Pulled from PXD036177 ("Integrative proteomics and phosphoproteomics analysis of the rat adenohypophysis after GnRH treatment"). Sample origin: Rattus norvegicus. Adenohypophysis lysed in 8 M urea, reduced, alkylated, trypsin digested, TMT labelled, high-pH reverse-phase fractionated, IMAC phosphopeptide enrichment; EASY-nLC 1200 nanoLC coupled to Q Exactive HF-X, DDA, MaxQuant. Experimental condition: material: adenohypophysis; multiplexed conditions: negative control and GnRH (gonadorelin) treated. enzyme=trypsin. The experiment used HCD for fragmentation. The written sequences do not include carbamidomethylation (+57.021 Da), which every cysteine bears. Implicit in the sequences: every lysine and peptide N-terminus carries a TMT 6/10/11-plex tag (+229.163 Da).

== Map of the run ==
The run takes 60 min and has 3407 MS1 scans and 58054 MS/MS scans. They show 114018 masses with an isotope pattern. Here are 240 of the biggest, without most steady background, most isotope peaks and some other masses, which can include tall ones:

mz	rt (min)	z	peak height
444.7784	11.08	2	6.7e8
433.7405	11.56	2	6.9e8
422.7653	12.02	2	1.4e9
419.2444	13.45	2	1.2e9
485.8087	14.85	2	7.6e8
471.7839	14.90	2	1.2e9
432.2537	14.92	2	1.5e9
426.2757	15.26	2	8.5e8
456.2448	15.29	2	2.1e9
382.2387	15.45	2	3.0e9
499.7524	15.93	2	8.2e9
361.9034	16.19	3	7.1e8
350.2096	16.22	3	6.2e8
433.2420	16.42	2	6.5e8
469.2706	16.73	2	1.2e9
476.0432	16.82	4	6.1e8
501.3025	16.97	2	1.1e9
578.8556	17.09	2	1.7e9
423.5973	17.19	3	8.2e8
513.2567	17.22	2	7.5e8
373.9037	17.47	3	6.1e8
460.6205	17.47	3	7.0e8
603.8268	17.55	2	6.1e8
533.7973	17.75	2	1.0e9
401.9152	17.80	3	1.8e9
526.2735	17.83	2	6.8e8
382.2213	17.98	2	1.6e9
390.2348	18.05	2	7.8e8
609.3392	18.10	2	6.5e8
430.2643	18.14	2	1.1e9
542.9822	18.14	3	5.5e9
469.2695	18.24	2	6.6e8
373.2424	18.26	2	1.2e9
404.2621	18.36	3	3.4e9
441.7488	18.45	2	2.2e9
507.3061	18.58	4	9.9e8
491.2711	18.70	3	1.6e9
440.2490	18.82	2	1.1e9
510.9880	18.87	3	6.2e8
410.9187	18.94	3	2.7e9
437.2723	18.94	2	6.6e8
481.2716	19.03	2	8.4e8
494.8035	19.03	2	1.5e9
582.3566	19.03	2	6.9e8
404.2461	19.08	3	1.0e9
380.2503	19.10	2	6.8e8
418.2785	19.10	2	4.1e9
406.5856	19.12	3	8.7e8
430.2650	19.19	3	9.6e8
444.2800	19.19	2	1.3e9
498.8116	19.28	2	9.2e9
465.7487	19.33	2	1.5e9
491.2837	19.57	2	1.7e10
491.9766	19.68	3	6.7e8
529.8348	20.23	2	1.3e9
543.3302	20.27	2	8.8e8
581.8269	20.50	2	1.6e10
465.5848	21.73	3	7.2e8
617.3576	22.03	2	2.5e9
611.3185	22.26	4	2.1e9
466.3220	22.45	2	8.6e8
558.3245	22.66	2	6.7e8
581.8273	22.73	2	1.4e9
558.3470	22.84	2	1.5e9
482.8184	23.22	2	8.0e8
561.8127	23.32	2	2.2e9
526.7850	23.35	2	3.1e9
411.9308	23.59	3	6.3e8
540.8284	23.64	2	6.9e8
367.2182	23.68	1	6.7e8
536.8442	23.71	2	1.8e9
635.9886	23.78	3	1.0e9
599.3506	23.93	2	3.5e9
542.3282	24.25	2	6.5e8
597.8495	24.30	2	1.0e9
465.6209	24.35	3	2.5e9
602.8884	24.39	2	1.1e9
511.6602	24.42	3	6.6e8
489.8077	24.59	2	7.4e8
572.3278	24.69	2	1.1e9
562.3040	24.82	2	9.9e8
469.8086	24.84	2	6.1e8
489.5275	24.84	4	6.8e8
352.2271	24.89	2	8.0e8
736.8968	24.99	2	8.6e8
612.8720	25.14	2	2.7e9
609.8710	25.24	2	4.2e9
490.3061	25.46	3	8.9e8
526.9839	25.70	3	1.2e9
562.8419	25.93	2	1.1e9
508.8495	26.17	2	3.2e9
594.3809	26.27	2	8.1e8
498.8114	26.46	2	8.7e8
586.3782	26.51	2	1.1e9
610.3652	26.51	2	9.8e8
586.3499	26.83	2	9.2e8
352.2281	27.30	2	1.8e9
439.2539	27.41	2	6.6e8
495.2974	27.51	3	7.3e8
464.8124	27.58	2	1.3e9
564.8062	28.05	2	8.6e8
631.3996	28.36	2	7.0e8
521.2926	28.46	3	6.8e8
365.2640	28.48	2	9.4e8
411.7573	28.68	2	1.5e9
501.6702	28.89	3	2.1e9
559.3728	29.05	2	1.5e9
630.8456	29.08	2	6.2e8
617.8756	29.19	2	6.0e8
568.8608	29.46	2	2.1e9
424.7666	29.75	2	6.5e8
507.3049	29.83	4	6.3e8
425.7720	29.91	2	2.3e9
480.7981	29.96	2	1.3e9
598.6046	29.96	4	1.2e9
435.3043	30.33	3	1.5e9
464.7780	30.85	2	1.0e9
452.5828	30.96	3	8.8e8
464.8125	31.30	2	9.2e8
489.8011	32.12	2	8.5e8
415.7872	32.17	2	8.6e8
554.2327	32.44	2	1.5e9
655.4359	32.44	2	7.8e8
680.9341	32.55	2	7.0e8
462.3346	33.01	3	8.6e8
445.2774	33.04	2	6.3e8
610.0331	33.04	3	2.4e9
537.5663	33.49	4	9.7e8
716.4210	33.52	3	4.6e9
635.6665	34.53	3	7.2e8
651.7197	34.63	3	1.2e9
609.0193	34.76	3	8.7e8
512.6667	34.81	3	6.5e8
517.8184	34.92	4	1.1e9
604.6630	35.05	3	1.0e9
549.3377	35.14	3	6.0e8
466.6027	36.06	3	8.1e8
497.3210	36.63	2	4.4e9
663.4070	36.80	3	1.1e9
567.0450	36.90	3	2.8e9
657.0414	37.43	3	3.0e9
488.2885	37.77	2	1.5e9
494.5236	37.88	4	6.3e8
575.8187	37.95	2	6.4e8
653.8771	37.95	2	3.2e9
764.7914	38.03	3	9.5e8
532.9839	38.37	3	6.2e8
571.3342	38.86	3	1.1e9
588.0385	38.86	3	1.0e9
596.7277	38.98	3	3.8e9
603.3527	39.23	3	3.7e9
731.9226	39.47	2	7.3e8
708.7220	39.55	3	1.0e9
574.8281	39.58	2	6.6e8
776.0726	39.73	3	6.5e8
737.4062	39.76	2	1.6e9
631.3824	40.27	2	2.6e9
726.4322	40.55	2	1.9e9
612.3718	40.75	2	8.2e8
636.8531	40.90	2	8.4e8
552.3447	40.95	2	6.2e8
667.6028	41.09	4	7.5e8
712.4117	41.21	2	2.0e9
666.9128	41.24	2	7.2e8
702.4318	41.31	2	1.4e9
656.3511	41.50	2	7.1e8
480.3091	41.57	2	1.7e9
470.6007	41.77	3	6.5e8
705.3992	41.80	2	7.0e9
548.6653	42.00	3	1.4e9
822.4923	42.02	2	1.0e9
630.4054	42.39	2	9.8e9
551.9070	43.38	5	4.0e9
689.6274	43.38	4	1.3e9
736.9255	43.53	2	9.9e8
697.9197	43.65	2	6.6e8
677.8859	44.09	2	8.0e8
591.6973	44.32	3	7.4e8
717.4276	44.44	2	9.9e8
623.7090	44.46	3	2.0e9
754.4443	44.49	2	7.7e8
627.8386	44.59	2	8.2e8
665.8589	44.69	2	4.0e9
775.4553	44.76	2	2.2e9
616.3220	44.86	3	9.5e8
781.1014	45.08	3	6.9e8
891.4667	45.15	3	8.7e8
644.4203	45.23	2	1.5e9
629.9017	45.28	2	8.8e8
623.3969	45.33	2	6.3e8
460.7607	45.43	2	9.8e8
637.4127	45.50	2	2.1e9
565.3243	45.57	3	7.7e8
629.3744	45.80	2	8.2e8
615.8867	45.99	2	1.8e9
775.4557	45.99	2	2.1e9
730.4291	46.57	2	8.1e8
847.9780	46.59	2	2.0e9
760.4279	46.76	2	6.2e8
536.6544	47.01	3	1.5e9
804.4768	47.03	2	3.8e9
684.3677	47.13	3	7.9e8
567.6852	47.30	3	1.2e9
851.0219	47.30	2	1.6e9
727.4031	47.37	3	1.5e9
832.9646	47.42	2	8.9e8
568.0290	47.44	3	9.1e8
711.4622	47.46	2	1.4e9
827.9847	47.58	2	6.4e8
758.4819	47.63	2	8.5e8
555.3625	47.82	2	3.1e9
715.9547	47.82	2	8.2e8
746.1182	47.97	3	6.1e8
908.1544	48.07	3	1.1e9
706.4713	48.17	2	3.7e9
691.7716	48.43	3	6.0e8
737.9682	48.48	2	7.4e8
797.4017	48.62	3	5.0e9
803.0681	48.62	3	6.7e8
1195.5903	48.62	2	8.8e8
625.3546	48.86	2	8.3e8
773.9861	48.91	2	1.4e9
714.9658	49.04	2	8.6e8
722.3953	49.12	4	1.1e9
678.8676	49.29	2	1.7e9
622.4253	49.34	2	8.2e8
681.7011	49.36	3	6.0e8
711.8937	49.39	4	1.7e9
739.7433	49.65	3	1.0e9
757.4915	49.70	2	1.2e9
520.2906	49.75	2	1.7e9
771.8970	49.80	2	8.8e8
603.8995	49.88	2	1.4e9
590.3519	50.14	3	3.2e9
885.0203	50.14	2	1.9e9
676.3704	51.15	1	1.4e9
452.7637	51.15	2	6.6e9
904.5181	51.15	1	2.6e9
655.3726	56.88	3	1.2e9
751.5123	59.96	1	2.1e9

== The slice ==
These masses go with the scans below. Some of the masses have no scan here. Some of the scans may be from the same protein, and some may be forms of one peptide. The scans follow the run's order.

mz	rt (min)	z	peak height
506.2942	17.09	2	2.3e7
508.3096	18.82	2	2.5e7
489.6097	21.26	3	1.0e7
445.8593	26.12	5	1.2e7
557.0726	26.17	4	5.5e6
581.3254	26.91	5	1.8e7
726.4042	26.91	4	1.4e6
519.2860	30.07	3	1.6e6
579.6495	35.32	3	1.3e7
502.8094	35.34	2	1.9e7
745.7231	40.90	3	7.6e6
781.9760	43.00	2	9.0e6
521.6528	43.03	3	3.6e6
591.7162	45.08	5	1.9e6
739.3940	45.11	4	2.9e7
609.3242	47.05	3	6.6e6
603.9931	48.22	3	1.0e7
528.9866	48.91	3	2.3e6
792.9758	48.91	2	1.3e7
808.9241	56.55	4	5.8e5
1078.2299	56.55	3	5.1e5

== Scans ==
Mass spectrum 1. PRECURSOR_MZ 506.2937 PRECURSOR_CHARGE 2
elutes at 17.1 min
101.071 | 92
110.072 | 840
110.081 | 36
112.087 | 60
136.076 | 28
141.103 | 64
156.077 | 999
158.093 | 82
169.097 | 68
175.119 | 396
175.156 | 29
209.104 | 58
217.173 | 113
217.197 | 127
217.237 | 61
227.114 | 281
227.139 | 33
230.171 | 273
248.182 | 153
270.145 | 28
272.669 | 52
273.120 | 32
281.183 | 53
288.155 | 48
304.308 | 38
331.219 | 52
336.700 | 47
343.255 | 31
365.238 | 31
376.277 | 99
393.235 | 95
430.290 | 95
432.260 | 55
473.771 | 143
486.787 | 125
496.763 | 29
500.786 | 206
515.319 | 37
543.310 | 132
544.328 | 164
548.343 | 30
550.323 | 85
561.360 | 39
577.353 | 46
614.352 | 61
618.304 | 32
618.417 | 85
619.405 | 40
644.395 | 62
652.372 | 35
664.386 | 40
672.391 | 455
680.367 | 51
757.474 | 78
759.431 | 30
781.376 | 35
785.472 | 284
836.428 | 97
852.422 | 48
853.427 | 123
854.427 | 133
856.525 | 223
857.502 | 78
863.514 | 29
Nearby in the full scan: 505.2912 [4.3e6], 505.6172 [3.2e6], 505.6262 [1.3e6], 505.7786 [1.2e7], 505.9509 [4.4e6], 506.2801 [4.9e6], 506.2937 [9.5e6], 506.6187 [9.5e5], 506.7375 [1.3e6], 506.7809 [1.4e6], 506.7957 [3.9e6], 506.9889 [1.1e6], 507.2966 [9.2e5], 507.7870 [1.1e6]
Best hit: TVNQLAH (confidence 0.98)
Protein: Mitofusin-2 (Mfn2, Q8R500) (or a close relative)
Peak assignments: y1+ (156.077) | y2+ (227.114) | b1+ (331.219) | b2+ (430.290) | b3+ (544.328) | b4+ (672.391) | b5+ (785.472) | y2-H2O+ (209.104) | a4+ (644.395) | a5+ (757.474) | imm. Q (101.071) | imm. H (110.072) | intact tag (230.171)

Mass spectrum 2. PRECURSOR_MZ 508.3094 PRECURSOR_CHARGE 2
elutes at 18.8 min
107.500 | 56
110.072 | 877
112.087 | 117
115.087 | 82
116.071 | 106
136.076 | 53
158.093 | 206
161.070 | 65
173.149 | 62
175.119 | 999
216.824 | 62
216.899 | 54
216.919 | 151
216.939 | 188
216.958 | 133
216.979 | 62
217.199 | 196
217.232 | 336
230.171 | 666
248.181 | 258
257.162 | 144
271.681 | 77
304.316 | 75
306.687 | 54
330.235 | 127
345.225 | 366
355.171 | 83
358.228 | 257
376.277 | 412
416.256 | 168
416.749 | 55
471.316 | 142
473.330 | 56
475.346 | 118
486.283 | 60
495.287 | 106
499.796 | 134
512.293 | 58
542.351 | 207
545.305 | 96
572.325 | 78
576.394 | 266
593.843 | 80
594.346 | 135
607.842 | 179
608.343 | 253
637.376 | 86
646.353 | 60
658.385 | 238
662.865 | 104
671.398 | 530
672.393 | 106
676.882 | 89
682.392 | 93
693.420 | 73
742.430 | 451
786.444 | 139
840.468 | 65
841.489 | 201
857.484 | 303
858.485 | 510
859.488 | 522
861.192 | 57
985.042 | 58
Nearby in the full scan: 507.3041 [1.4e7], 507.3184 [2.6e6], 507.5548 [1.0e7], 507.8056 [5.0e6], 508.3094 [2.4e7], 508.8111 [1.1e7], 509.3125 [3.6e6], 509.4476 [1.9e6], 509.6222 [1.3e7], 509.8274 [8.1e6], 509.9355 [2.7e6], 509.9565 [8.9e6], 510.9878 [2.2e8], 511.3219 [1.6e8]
Best hit: QIAEAVR (confidence 0.98)
Protein: Mitofusin-2 (Mfn2, Q8R500)
Peak assignments: y1+ (175.119) | y3+ (345.225) | y5+ (545.305) | y6+ (658.385) | b1+ (358.228) | b2+ (471.316) | b3+ (542.351) | b4+ (671.398) | b5+ (742.430) | b6+ (841.489) | y1-NH3+ (158.093) | y2-NH3+ (257.162) | a1+ (330.235) | precursor-NH3++ (499.796) | imm. R-NH3 (112.087) | intact tag (230.171)

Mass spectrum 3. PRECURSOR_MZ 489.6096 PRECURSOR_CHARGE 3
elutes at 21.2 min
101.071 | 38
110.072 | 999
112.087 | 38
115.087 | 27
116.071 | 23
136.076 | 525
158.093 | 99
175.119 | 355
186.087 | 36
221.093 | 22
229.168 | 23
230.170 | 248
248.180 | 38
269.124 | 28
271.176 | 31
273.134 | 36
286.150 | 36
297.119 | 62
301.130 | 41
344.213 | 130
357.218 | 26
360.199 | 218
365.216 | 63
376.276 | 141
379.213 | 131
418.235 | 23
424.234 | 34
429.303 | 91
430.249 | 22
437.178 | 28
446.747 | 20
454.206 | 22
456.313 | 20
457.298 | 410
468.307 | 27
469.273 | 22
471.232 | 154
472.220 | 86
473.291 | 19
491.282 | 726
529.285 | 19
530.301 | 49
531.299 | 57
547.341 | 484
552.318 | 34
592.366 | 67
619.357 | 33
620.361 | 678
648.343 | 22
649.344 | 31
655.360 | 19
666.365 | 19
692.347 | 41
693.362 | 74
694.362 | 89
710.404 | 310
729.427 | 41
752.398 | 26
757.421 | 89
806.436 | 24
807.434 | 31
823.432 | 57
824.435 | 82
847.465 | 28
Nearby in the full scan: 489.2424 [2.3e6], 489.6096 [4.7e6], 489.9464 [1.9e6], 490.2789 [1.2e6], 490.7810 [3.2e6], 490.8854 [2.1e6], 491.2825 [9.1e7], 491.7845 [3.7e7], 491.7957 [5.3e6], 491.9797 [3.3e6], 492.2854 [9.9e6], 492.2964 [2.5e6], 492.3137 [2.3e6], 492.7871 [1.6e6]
Best hit: NIYHYGNK (confidence 0.99)
Protein: Lariat debranching enzyme (Dbr1, A6I2E0)
Peak assignments: y1+ (376.276) | y3+ (547.341) | y4+ (710.404) | y5+ (847.465) | y5++ (424.234) | b1+ (344.213) | b2+ (457.298) | b3+ (620.361) | b4+ (757.421) | b4++ (379.213) | y2-NH3+ (473.291) | a2+ (429.303) | a3+ (592.366) | a4+ (729.427) | YG internal (221.093) | YH-CO internal (273.134) | YH internal (301.130) | imm. H (110.072) | imm. Y (136.076) | intact tag (230.170)

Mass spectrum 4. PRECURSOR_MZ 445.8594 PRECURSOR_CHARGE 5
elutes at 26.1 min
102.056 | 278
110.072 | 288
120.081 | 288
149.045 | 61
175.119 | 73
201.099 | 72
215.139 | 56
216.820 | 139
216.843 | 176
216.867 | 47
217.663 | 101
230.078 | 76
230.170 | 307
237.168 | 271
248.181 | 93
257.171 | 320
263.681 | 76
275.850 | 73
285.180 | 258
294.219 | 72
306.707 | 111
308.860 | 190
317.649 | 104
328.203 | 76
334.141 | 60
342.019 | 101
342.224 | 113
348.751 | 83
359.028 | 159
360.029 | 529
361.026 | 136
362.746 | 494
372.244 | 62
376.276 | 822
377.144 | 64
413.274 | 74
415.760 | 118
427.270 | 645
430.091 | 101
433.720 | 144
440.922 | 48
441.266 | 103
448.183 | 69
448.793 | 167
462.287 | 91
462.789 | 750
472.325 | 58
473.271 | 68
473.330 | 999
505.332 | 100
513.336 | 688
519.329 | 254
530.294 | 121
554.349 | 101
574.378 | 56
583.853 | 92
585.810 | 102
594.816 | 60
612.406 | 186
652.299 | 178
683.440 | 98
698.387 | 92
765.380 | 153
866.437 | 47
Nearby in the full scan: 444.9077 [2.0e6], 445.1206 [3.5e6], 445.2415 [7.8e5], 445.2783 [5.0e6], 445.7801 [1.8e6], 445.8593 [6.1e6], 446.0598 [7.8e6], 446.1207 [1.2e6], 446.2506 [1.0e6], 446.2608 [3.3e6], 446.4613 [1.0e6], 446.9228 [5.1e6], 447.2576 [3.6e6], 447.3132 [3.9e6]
Best hit: KHEALENDFAVHK (confidence 0.99)
Protein: Spectrin alpha chain, erythrocytic 1 (Spta1, D4A678)
Peak assignments: y1+ (376.276) | y2+ (513.336) | y2++ (257.171) | y3+ (612.406) | y3++ (306.707) | y4+ (683.440) | y4++ (342.224) | y5++ (415.760) | y6++ (473.271) | y7++ (530.294) | y8++ (594.816) | b1++ (294.219) | b2++ (362.746) | b3++ (427.270) | b3+++ (285.180) | b4++ (462.789) | b4+++ (308.860) | b5++ (519.329) | b6++ (583.853) | b8++ (698.387) | y8-H2O++ (585.810) | ND internal (230.078) | DFA internal (334.141) | NDF internal (377.144) | NDFA internal (448.183) | imm. E (102.056) | imm. H (110.072) | imm. F (120.081) | intact tag (230.170)

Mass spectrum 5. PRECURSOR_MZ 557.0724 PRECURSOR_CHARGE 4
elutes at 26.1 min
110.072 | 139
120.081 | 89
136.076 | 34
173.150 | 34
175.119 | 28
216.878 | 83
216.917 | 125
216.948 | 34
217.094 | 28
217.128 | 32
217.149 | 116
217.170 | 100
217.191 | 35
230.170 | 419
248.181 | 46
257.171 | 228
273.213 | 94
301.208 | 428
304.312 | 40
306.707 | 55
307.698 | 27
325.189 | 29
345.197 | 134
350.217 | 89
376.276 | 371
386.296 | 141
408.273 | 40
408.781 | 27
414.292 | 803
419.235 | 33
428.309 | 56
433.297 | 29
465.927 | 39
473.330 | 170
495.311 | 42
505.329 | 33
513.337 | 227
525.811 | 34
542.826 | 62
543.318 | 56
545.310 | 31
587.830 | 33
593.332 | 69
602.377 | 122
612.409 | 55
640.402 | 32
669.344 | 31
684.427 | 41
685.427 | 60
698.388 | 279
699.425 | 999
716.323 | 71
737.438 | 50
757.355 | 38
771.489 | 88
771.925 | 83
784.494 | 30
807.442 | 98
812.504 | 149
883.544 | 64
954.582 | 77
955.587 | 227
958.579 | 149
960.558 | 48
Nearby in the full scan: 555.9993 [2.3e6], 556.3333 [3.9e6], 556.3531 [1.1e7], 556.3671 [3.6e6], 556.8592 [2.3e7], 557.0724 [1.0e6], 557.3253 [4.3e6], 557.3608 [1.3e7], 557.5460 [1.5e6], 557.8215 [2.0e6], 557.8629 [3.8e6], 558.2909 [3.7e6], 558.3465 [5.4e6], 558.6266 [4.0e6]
The same neutral mass as scan 4, in a different charge state and at about the same time. Recurring here: scan 4's b8++, y1+, y2+, y2++, y3+ and y3++.
Best hit: KHEALENDFAVHK (confidence 0.90)
Protein: Spectrin alpha chain, erythrocytic 1 (Spta1, D4A678)
Peak assignments: y1+ (376.276) | y2+ (513.337) | y2++ (257.171) | y3+ (612.409) | y3++ (306.707) | b8++ (698.388) | b8+++ (465.927) | b9++ (771.925) | b10++ (807.442) | imm. H (110.072) | imm. F (120.081) | intact tag (230.170)

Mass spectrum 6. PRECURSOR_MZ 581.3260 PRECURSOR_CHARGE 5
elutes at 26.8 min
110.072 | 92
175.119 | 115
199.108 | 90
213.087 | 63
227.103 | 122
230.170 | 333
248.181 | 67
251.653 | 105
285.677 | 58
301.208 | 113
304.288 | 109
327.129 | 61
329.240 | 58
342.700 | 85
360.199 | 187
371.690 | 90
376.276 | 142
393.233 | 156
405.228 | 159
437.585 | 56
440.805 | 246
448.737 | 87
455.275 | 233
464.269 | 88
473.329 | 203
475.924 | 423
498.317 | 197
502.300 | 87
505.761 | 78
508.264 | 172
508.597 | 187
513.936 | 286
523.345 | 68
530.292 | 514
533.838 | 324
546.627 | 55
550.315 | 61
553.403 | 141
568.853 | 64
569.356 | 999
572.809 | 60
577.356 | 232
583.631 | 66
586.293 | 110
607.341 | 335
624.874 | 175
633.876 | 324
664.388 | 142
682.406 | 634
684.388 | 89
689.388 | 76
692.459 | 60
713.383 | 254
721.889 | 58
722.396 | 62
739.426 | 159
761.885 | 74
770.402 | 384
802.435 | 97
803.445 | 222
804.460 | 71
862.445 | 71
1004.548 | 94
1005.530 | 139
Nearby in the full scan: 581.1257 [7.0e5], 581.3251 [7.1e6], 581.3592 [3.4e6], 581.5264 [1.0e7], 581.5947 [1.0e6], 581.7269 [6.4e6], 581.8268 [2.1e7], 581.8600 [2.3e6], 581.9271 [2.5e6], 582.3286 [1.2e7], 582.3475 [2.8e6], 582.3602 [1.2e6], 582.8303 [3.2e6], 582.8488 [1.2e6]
Best hit: YHPDKNPDNPEAADKFK (confidence 0.99)
Protein: DnaJ homolog subfamily C member 5 (Dnajc5, P60905)
Peak assignments: y1+ (376.276) | y2+ (523.345) | y3++ (440.805) | y4++ (498.317) | y5++ (533.838) | y6++ (569.356) | y7++ (633.876) | y8++ (682.406) | y8+++ (455.275) | y9++ (739.426) | b1+ (393.233) | b2+ (530.292) | b4++ (371.690) | b5++ (550.315) | b6++ (607.341) | b6+++ (405.228) | b7+++ (437.585) | b8++ (713.383) | b8+++ (475.924) | b9++ (770.402) | b9+++ (513.936) | y7-H2O++ (624.874) | b9-NH3++ (761.885) | a2+ (502.300) | PE-CO internal (199.108) | PD internal (213.087) | PE internal (227.103) | NPD internal (327.129) | PDKN internal (684.388) | imm. H (110.072) | intact tag (230.170)
Another precursor seems to contribute: AYIPEGQR [z=2] - y1+ (175.119) | y3+ (360.199) | b2+ (464.269) | b3+ (577.356) | y5+ (586.293) | b5+ (803.445) | y7+ (862.445)

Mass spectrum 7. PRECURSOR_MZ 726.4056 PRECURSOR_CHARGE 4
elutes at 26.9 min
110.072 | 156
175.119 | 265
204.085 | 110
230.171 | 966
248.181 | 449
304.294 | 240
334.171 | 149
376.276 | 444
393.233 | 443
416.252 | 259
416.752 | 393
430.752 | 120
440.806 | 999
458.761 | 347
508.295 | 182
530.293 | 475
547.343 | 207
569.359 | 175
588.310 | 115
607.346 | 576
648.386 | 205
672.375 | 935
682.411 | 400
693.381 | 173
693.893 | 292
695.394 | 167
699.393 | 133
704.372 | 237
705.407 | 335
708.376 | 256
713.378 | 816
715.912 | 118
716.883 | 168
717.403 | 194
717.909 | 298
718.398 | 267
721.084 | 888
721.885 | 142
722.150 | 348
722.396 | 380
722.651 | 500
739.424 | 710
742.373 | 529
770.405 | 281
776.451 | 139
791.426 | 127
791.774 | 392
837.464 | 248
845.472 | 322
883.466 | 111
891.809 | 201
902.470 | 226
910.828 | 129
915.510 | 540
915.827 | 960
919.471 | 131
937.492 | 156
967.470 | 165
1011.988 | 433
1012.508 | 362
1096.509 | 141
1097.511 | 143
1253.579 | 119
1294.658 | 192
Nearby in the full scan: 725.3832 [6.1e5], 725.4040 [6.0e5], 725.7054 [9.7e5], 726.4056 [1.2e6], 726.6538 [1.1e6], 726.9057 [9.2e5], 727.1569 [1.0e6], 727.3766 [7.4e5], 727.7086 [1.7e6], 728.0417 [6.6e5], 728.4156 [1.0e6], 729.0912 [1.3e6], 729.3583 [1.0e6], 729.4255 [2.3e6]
Same neutral mass as scan 6, at another charge and at about the same time. Shared peaks include that scan's b6++, b8++, b9++, y1+, y3++, y6++, y8++ and y9++.
Best hit: YHPDKNPDNPEAADKFK (confidence 0.99)
Protein: DnaJ homolog subfamily C member 5 (Dnajc5, P60905)
Peak assignments: y1+ (376.276) | y3++ (440.806) | y6++ (569.359) | y8++ (682.411) | y9++ (739.424) | y11++ (845.472) | y12++ (902.470) | y13+++ (721.084) | y15+++ (791.774) | y16+++ (837.464) | b1+ (393.233) | b2+ (530.293) | b4+ (742.373) | b6++ (607.346) | b8++ (713.378) | b9++ (770.405) | b11++ (883.466) | b14++ (1011.988) | b8-H2O++ (704.372) | precursor-H2O++++ (721.885) | precursor-NH3++++ (722.150) | imm. H (110.072) | intact tag (230.171) | precursor-NH3++++ iso1 (722.396) | precursor-NH3++++ iso2 (722.651)

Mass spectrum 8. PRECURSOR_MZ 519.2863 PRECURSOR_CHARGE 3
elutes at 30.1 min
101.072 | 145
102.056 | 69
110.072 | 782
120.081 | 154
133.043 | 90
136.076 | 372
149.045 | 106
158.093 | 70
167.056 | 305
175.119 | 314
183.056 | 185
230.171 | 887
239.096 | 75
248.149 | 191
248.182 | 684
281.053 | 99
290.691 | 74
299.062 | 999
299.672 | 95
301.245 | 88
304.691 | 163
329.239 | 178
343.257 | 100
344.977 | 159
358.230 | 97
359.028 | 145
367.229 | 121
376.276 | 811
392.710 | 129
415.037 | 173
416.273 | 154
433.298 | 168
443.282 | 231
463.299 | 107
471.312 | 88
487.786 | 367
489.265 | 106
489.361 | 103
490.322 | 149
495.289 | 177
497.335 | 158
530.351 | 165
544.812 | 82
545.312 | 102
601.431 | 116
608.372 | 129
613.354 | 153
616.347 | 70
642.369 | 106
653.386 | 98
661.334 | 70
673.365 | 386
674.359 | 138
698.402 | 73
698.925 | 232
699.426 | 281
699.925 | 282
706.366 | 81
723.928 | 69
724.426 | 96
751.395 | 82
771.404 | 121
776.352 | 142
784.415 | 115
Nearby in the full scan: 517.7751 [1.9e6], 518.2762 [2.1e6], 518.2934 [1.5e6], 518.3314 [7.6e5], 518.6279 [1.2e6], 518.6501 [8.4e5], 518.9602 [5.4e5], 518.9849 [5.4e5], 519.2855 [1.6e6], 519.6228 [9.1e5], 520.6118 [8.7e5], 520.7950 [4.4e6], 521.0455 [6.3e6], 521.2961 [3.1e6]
Best hit: HQLLEAEM(ox)LAR (confidence 0.85)
Protein: Spectrin alpha chain, erythrocytic 1 (Spta1, D4A678)
Peak assignments: y1+ (175.119) | y6+ (706.366) | b1+ (367.229) | b2+ (495.289) | b2++ (248.149) | b3+ (608.372) | b3++ (304.691) | y1-NH3+ (158.093) | y7-CH4SO+ (771.404) | imm. Q (101.072) | imm. E (102.056) | imm. H (110.072) | intact tag (230.171)

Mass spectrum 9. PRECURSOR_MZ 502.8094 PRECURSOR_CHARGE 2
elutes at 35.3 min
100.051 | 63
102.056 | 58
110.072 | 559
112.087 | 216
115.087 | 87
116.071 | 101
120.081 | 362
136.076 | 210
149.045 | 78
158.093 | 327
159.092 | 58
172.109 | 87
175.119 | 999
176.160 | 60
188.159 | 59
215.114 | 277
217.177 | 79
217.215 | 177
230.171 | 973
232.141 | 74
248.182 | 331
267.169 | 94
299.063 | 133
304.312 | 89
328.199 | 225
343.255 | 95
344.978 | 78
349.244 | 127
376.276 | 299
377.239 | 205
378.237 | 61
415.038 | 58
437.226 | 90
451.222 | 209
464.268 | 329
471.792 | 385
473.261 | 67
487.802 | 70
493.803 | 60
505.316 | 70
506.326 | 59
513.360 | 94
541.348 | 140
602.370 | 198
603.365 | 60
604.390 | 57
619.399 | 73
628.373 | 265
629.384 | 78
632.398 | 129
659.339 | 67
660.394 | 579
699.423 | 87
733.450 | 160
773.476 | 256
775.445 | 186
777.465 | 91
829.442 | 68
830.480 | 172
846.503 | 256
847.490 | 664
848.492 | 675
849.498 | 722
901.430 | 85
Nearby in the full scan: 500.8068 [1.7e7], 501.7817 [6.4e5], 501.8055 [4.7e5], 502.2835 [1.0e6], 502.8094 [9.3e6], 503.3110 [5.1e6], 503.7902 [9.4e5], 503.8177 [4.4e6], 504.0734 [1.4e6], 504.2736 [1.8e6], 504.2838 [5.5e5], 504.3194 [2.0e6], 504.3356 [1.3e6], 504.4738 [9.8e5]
Best hit: FSPVLGR (confidence 0.95)
Protein: Aladin WD repeat nucleoporin (Aaas, A0ABK0LBY3)
Peak assignments: y1+ (175.119) | y2+ (232.141) | y5+ (541.348) | y6+ (628.373) | b1+ (377.239) | b2+ (464.268) | b4+ (660.394) | b5+ (773.476) | y1-NH3+ (158.093) | y2-NH3+ (215.114) | y3-NH3+ (328.199) | a1+ (349.244) | a4+ (632.398) | precursor-H2O++ (493.803) | imm. R-NH3 (112.087) | imm. F (120.081) | intact tag (230.171)

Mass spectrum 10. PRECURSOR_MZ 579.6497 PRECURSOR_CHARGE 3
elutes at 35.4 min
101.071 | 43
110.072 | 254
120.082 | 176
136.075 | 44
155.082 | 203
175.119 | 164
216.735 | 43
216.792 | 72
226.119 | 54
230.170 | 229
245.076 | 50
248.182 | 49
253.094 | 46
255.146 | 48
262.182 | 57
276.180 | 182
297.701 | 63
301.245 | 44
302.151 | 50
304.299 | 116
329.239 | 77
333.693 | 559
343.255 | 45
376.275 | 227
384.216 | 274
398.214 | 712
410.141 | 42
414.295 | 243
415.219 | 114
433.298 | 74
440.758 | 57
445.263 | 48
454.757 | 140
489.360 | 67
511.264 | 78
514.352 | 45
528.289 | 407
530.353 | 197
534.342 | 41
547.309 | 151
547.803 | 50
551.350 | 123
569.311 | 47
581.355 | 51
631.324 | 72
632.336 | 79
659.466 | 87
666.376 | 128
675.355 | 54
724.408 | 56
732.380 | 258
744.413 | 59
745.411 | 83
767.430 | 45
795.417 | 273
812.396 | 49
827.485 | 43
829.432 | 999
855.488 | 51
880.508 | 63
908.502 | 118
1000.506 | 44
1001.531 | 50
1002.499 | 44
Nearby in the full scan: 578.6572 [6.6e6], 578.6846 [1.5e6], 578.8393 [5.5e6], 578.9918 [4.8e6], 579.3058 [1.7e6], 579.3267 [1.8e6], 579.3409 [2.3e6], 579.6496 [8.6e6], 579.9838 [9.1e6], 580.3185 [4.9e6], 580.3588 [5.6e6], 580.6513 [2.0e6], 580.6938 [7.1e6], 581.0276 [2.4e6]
Best hit: LAHDELPGFPQQR (confidence 0.99)
Protein: Spectrin alpha chain, erythrocytic 1 (Spta1, D4A678)
Peak assignments: y1+ (175.119) | y4+ (528.289) | y5+ (675.355) | y6+ (732.380) | y7+ (829.432) | y7++ (415.219) | b1+ (343.255) | b2+ (414.295) | b3+ (551.350) | b3++ (276.180) | b4+ (666.376) | b4++ (333.693) | b5+ (795.417) | b5++ (398.214) | b6+ (908.502) | b6++ (454.757) | y4-NH3+ (511.264) | y7-NH3+ (812.396) | a5+ (767.430) | a6+ (880.508) | PG internal (155.082) | PQ internal (226.119) | DE internal (245.076) | HD internal (253.094) | PGF internal (302.151) | imm. Q (101.071) | imm. H (110.072) | imm. F (120.082) | intact tag (230.170)

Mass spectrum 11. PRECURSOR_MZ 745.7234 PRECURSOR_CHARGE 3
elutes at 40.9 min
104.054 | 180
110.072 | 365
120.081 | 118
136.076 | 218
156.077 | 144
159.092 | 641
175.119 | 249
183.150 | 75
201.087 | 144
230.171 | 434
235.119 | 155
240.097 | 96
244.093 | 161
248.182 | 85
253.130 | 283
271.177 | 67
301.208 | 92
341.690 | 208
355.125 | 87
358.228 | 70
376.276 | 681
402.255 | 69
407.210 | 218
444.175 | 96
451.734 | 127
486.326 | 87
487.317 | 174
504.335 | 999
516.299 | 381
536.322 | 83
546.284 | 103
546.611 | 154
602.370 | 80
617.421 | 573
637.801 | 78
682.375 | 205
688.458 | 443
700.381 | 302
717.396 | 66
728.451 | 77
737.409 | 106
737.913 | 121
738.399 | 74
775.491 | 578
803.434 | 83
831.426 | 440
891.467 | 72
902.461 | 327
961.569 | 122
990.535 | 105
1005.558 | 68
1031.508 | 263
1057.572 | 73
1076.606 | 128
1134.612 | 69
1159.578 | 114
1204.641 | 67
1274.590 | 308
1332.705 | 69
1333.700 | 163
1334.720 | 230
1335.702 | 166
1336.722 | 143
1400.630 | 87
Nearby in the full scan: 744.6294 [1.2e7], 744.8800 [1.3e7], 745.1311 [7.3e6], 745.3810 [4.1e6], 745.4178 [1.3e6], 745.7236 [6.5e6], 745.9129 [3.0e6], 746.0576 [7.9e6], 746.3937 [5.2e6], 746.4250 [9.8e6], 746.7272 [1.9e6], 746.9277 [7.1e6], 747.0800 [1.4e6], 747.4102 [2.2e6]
Best hit: ATNPSMAEQDWSAIQK (confidence 0.99)
Protein: Nondiscriminating glutamyl-tRNA synthetase EARS2, mitochondrial (Ears2, M0RAI4)
Peak assignments: y1+ (376.276) | y2+ (504.335) | y3+ (617.421) | y4+ (688.458) | y5+ (775.491) | y6+ (961.569) | y7+ (1076.606) | y9+ (1333.700) | b1+ (301.208) | b2+ (402.255) | b3+ (516.299) | b5+ (700.381) | b6+ (831.426) | b7+ (902.461) | b8+ (1031.508) | b10+ (1274.590) | y2-H2O+ (486.326) | b5-H2O+ (682.375) | a6+ (803.434) | AE internal (201.087) | QD internal (244.093) | AEQD internal (444.175) | imm. M (104.054) | imm. W (159.092) | intact tag (230.171)
Another precursor seems to contribute: QEVLQETFIR [z=2] - y1+ (175.119) | y4+ (536.322) | b7+ (1057.572) | y9+ (1134.612) | b8+ (1204.641)

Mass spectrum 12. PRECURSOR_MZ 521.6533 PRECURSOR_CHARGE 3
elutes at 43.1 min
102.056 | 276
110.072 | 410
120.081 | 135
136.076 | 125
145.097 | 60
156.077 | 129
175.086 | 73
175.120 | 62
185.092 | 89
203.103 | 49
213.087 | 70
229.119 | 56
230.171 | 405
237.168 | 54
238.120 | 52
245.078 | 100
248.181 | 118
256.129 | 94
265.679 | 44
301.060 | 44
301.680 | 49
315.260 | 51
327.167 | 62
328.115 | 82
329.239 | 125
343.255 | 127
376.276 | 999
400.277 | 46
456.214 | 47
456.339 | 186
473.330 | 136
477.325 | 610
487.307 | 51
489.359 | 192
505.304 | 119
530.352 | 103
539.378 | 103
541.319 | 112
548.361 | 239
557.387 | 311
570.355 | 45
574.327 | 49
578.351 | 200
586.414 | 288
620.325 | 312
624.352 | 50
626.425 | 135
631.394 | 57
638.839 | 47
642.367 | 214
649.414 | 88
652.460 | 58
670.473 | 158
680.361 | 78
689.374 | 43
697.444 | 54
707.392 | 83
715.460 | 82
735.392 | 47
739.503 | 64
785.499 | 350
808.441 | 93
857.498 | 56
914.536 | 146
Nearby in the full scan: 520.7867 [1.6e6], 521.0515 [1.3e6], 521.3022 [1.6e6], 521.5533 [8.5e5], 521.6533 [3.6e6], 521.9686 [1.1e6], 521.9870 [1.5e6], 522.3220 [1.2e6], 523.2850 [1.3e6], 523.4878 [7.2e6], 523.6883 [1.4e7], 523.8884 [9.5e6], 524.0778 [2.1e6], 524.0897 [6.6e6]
Best hit: IITLDETATK (confidence 0.99)
Protein: Spectrin alpha chain, erythrocytic 1 (Spta1, D4A678)
Peak assignments: y1+ (376.276) | y2+ (477.325) | y3+ (548.361) | y4+ (649.414) | b1+ (343.255) | b2+ (456.339) | b3+ (557.387) | b4+ (670.473) | b5+ (785.499) | b6+ (914.536) | y3-H2O+ (530.352) | y3-H2O++ (265.679) | y4-H2O+ (631.394) | b3-H2O+ (539.378) | b4-H2O+ (652.460) | a1+ (315.260) | LD internal (229.119) | DE internal (245.078) | imm. E (102.056) | intact tag (230.171)

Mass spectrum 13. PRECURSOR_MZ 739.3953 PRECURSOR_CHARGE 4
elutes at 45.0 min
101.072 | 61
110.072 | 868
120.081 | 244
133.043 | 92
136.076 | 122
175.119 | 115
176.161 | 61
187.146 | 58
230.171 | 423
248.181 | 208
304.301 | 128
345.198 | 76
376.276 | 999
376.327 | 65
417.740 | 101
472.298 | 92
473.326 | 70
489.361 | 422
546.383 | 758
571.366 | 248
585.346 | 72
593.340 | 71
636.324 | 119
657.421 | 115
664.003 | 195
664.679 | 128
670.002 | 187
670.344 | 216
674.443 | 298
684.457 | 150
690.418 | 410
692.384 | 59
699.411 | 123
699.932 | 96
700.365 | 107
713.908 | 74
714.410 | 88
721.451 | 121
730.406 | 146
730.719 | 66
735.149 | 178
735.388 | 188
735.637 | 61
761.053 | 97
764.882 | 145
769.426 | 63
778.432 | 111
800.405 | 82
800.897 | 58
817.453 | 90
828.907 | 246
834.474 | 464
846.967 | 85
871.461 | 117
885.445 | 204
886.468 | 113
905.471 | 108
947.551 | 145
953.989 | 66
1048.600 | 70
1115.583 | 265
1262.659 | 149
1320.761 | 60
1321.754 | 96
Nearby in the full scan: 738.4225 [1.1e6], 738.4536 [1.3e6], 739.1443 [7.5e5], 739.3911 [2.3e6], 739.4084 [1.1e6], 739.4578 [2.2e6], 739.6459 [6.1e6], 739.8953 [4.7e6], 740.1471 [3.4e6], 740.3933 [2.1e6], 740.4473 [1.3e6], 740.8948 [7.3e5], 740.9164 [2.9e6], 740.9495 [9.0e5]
Best hit: ELVLSNN(deam)DFHEAGIHTLCQGLK (confidence 0.50); or ELVLSN(deam)NDFHEAGIHTLCQGLK (confidence 0.45)
The fragments leave the site open.
Protein: Ribonuclease inhibitor (Rnh1, P29315)
Peak assignments under the best match: y1+ (376.276) | y2+ (489.361) | y3+ (546.383) | y4+ (674.443) | y5+ (834.474) | y5++ (417.740) | y6+ (947.551) | y7+ (1048.600) | y8++ (593.340) | y11++ (713.908) | y12++ (778.432) | y13++ (846.967) | b2+ (472.298) | b3+ (571.366) | b4+ (684.457) | b8+ (1115.583) | b9+ (1262.659) | b10++ (700.365) | b11++ (764.882) | b12++ (800.405) | b13++ (828.907) | b14++ (885.445) | b15++ (953.989) | b15+++ (636.324) | b16+++ (670.002) | b18+++ (761.053) | y4-NH3+ (657.421) | y5-NH3+ (817.453) | y12-H2O++ (769.426) | precursor-NH3++++ (735.149) | imm. Q (101.072) | imm. H (110.072) | imm. F (120.081) | imm. C(cam) (133.043) | intact tag (230.171) | y11++ iso1 (714.410)

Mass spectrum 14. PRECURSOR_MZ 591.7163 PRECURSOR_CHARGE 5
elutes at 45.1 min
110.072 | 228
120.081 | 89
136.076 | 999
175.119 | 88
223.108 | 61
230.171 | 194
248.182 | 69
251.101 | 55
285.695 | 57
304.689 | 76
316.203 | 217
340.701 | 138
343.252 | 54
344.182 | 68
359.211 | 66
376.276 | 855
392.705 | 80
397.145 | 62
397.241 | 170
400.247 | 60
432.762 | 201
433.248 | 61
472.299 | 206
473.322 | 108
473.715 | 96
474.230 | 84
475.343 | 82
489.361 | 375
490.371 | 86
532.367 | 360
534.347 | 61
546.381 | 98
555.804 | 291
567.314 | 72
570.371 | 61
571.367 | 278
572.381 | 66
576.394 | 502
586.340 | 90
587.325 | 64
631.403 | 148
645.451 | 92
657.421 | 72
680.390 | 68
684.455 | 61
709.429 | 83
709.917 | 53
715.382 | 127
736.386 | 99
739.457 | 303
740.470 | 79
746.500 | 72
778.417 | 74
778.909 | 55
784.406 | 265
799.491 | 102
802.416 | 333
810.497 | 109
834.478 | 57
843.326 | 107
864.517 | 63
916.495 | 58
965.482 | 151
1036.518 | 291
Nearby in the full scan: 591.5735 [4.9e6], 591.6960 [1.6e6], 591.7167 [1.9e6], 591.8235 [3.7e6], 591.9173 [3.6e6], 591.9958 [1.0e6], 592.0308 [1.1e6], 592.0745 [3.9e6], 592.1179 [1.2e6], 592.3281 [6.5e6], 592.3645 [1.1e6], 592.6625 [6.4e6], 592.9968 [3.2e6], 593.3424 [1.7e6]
Best hit: ELVLSNN(deam)DFHEAGIHTLCQGLK (confidence 0.40); or ELVLSN(deam)NDFHEAGIHTLCQGLK (confidence 0.40)
Protein: Ribonuclease inhibitor (Rnh1, P29315), if the peptide is right
Peak assignments under the best match: y1+ (376.276) | y2+ (489.361) | y3+ (546.381) | y5+ (834.478) | y12++ (778.417) | b1+ (359.211) | b2+ (472.299) | b3+ (571.367) | b4+ (684.455) | y4-NH3+ (657.421) | imm. H (110.072) | imm. F (120.081) | intact tag (230.171)

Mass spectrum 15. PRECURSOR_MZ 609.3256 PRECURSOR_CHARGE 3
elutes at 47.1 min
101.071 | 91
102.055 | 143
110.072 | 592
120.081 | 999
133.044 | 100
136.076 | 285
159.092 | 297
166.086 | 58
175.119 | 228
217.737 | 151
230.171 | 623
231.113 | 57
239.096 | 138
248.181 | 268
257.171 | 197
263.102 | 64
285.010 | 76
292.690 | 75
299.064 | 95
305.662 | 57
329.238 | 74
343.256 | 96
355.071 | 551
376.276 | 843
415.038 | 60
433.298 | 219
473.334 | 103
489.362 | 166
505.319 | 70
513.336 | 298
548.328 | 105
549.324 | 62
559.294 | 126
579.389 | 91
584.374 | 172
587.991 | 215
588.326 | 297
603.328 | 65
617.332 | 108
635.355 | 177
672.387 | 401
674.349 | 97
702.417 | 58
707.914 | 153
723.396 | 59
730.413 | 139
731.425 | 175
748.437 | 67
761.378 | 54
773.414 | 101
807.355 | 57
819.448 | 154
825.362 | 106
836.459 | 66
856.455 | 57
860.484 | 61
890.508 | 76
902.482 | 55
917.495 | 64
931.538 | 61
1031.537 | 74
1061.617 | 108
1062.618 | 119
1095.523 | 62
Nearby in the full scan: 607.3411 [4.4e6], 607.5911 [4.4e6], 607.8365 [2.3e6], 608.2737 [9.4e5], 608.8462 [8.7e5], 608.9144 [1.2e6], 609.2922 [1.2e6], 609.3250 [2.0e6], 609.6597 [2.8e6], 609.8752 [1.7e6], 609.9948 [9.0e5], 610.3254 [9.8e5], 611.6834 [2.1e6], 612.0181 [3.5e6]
Best hit: AEELFM(ox)EFAHK (confidence 0.99)
Protein: Spectrin alpha chain, erythrocytic 1 (Spta1, D4A678)
Peak assignments: y1+ (376.276) | y2+ (513.336) | y2++ (257.171) | y3+ (584.374) | y3++ (292.690) | y5+ (860.484) | b3+ (559.294) | b5+ (819.448) | b7+ (1095.523) | b6-CH4SO+ (902.482) | precursor-CH4SO+++ (587.991) | imm. E (102.055) | imm. H (110.072) | imm. F (120.081) | intact tag (230.171) | precursor-CH4SO+++ iso1 (588.326)

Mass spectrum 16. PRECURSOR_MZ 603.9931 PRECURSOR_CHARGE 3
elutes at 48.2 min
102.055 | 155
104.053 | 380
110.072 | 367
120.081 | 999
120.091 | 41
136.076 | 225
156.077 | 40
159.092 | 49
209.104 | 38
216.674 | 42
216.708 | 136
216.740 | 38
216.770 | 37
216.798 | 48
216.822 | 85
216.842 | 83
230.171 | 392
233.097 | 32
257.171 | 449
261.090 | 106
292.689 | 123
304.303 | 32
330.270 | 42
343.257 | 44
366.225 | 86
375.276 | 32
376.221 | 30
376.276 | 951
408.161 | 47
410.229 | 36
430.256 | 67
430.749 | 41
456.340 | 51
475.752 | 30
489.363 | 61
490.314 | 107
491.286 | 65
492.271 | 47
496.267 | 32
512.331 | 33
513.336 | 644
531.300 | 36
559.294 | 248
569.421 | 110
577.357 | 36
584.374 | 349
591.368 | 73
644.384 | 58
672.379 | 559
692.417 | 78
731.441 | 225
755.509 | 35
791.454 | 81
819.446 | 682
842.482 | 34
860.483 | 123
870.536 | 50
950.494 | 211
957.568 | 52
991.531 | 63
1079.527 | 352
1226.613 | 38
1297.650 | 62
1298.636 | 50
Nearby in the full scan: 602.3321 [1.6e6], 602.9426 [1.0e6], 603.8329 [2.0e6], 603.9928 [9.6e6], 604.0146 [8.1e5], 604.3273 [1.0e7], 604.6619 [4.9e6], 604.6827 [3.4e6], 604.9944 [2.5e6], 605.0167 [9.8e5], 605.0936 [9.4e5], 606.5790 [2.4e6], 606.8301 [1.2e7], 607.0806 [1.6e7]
Compared with scan 15, the neutral mass is about 16.00 Da lighter. Recurring here: that scan's b3+, b5+, y1+, y2+, y2++, y3+, y3++ and y5+. Shifted by that mass: scan 15's b7+ to 1079.527.
Best hit: AEELFMEFAHK (confidence 0.99)
Protein: Spectrin alpha chain, erythrocytic 1 (Spta1, D4A678)
Peak assignments: y1+ (376.276) | y2+ (513.336) | y2++ (257.171) | y3+ (584.374) | y3++ (292.689) | y4+ (731.441) | y4++ (366.225) | y5+ (860.483) | y5++ (430.749) | y6+ (991.531) | y6++ (496.267) | b2+ (430.256) | b3+ (559.294) | b4+ (672.379) | b5+ (819.446) | b6+ (950.494) | b7+ (1079.527) | b8+ (1226.613) | b9+ (1297.650) | y5-H2O+ (842.482) | a3+ (531.300) | a4+ (644.384) | a5+ (791.454) | AH internal (209.104) | ME-CO internal (233.097) | ME internal (261.090) | FME internal (408.161) | imm. E (102.055) | imm. M (104.053) | imm. H (110.072) | imm. F (120.081) | intact tag (230.171)
Another precursor seems to contribute: LIIWDSYTTNK [z=3] - b2+ (456.340) | b3+ (569.421) | y3+ (591.368) | y4+ (692.417) | b4+ (755.509) | b5+ (870.536) | b6+ (957.568)

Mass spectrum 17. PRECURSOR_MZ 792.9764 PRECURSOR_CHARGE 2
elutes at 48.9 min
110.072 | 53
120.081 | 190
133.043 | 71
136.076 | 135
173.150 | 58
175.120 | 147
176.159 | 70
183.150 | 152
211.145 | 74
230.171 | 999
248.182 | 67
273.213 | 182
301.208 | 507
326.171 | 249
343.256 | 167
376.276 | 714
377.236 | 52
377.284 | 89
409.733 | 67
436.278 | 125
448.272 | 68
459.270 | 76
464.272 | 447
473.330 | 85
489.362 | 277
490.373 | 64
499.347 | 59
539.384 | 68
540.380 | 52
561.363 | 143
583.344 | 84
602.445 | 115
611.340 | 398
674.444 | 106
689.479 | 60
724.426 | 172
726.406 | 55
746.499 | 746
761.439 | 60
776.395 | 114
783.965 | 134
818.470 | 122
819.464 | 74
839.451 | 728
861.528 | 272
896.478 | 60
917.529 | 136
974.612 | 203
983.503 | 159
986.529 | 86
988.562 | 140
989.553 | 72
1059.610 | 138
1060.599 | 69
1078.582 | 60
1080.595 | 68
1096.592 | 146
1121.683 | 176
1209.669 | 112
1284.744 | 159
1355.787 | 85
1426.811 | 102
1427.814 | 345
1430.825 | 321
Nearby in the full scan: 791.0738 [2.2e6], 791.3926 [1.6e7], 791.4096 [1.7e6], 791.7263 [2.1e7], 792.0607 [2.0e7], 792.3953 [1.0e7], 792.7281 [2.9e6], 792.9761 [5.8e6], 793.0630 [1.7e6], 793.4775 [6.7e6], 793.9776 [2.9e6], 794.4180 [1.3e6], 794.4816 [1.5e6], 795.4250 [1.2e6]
Best hit: AYFLDGSLLK (confidence 0.99)
Protein: Spectrin alpha chain, erythrocytic 1 (Spta1, D4A678)
Peak assignments: y1+ (376.276) | y2+ (489.362) | y3+ (602.445) | y4+ (689.479) | y5+ (746.499) | y6+ (861.528) | y7+ (974.612) | y8+ (1121.683) | y9+ (1284.744) | b1+ (301.208) | b2+ (464.272) | b3+ (611.340) | b4+ (724.426) | b5+ (839.451) | b6+ (896.478) | b7+ (983.503) | b8+ (1096.592) | b9+ (1209.669) | b8-H2O+ (1078.582) | a1+ (273.213) | a2+ (436.278) | a3+ (583.344) | precursor-H2O++ (783.965) | imm. F (120.081) | imm. Y (136.076) | intact tag (230.171)

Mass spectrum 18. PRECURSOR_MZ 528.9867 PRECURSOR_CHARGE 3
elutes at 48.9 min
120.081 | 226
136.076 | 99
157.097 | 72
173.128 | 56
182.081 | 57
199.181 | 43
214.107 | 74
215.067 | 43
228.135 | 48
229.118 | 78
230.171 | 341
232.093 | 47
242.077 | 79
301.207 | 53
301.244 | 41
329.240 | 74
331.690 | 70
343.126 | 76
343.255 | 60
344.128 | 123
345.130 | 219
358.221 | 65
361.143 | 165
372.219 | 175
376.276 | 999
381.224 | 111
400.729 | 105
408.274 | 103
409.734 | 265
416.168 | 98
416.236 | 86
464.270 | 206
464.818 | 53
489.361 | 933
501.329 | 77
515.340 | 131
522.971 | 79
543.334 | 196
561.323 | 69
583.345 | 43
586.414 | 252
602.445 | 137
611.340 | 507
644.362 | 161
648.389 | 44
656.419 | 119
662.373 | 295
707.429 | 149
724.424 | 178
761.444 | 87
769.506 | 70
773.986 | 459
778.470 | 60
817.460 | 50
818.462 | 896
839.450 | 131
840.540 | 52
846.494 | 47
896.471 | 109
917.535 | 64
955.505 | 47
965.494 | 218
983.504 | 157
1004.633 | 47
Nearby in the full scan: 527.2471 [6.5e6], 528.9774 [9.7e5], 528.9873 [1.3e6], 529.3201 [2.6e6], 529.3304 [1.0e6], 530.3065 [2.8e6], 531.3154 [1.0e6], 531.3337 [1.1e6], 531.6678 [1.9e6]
Same neutral mass as scan 17, at another charge and at about the same time. The peaks in common include that scan's b3+, b4+, b5+, b6+, b7+, y1+, y2+ and y3+.
Best hit: AYFLDGSLLK (confidence 0.99)
Protein: Spectrin alpha chain, erythrocytic 1 (Spta1, D4A678)
Peak assignments: y1+ (376.276) | y2+ (489.361) | y3+ (602.445) | b1+ (301.207) | b2+ (464.270) | b3+ (611.340) | b4+ (724.424) | b5+ (839.450) | b6+ (896.471) | b7+ (983.504) | b7-H2O+ (965.494) | a3+ (583.345) | a7+ (955.505) | imm. F (120.081) | imm. Y (136.076) | intact tag (230.171)

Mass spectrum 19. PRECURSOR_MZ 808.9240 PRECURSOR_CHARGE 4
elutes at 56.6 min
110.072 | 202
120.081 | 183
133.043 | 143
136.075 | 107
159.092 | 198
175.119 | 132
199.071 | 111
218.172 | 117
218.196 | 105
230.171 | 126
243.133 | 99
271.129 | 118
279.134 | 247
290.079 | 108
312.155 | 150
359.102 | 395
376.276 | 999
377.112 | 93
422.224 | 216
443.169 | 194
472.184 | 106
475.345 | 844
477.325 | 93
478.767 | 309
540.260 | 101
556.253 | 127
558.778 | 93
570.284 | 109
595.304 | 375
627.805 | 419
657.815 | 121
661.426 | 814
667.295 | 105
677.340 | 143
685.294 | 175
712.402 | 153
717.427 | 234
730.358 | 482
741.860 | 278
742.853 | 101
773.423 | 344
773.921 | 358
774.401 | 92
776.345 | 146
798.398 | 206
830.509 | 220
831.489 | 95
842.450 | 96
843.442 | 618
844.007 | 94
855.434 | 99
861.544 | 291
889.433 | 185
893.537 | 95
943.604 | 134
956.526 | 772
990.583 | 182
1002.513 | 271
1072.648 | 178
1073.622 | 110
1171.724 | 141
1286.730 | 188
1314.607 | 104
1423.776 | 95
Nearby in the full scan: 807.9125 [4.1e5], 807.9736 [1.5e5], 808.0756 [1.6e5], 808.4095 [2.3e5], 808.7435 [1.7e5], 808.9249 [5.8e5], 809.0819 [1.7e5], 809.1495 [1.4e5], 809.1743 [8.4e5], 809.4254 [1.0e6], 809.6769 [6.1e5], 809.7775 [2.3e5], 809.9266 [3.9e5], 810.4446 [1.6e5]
Best hit: DEGAQLLCESLLEPGCQLESLWVK (confidence 0.90)
Protein: Ribonuclease inhibitor (Rnh1, P29315)
Peak assignments: y1+ (376.276) | y2+ (475.345) | y3+ (661.426) | y5+ (861.544) | y6+ (990.583) | y11++ (773.423) | b5+ (730.358) | b6+ (843.442) | b7+ (956.526) | CES-H2O internal (359.102) | CES internal (377.112) | PGCQ internal (443.169) | PGCQL internal (556.253) | PGCQLE internal (685.294) | imm. C(cam) (133.043) | imm. W (159.092) | intact tag (230.171) | y11++ iso1 (773.921)

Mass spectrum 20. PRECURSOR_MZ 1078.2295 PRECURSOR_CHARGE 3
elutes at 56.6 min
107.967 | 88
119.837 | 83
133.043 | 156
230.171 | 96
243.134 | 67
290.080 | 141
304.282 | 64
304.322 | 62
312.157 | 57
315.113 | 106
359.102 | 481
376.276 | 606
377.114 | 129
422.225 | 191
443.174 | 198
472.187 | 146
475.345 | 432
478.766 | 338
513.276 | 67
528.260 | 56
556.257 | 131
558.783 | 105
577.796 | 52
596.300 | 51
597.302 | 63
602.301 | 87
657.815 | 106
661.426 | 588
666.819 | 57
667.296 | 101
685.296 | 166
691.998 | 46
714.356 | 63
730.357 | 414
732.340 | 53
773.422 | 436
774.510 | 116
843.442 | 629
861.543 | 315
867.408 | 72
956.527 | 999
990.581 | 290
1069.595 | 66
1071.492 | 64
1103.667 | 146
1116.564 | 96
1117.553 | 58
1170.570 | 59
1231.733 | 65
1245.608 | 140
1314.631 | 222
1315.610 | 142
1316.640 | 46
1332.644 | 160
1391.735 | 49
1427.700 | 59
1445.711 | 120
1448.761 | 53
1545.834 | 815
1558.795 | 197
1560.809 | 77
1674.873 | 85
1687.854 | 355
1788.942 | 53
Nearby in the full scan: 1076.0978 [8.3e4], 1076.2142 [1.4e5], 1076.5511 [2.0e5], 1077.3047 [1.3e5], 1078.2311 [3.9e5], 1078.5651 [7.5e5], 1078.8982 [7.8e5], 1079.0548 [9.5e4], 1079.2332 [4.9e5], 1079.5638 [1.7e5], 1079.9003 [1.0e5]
The same neutral mass as scan 19, in a different charge state and at about the same time. The peaks in common include that scan's b6+, b7+, y1+, y2+, y3+, y5+, y6+ and y11++.
Best hit: DEGAQLLCESLLEPGCQLESLWVK (confidence 0.99)
Protein: Ribonuclease inhibitor (Rnh1, P29315)
Peak assignments: y1+ (376.276) | y2+ (475.345) | y3+ (661.426) | y4+ (774.510) | y5+ (861.543) | y6+ (990.581) | y7+ (1103.667) | y8+ (1231.733) | y10+ (1448.761) | y11+ (1545.834) | y11++ (773.422) | y12+ (1674.873) | b4+ (602.301) | b5+ (730.357) | b6+ (843.442) | b7+ (956.527) | b8+ (1116.564) | b9+ (1245.608) | b10+ (1332.644) | b11+ (1445.711) | b12+ (1558.795) | b13+ (1687.854) | b10-H2O+ (1314.631) | b10-NH3+ (1315.610) | b11-H2O+ (1427.700) | LE internal (243.134) | CE internal (290.080) | PGC internal (315.113) | CES-H2O internal (359.102) | CES internal (377.114) | PGCQ internal (443.174) | PGCQL internal (556.257) | PGCQLE internal (685.296) | imm. C(cam) (133.043) | intact tag (230.171)

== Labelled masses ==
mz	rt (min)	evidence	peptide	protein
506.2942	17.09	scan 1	TVNQLAH	Mfn2 (or a close relative)
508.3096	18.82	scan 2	QIAEAVR	Mfn2
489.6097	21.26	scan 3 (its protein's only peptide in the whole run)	NIYHYGNK	Dbr1 (rests on one peptide)
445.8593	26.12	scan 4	KHEALENDFAVHK	Spta1
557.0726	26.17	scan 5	KHEALENDFAVHK	Spta1
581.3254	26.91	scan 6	YHPDKNPDNPEAADKFK	Dnajc5
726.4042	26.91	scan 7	YHPDKNPDNPEAADKFK	Dnajc5
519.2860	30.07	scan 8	HQLLEAEM(ox)LAR	Spta1
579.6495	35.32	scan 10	LAHDELPGFPQQR	Spta1
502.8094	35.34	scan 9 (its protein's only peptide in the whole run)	FSPVLGR	Aaas (rests on one peptide)
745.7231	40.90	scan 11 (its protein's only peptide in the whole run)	ATNPSMAEQDWSAIQK	Ears2 (rests on one peptide)
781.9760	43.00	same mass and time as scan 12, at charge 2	IITLDETATK	Spta1
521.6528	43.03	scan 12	IITLDETATK	Spta1
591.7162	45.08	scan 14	ELVLSNN(deam)DFHEAGIHTLCQGLK (only a guess)	Rnh1, if the peptide is right
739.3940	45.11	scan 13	ELVLSNN(deam)DFHEAGIHTLCQGLK (site uncertain)	Rnh1
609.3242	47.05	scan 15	AEELFM(ox)EFAHK	Spta1
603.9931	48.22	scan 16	AEELFMEFAHK	Spta1
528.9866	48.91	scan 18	AYFLDGSLLK	Spta1
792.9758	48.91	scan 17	AYFLDGSLLK	Spta1
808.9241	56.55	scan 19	DEGAQLLCESLLEPGCQLESLWVK	Rnh1
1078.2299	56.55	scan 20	DEGAQLLCESLLEPGCQLESLWVK	Rnh1

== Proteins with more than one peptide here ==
- Scans 1 and 2: 2 peptides of Mitofusin-2 (Mfn2, Q8R500). These scans cover residues 159-165 and 367-373 of its 757 residues. 1 of the peptides could also come from a close relative.
- Scans 4, 5, 8, 10, 12, 15, 16, 17 and 18: 6 peptides of Spectrin alpha chain, erythrocytic 1 (Spta1, D4A678). These scans cover residues 530-539, 1032-1044, 1647-1657, 1858-1870, 2037-2047 and 2174-2183 of its 2415 residues.
- Scans 13, 19 and 20: 2 peptides of Ribonuclease inhibitor (Rnh1, P29315). These scans cover residues 169-190 and 293-316 of its 456 residues. Scan 14 may belong here too.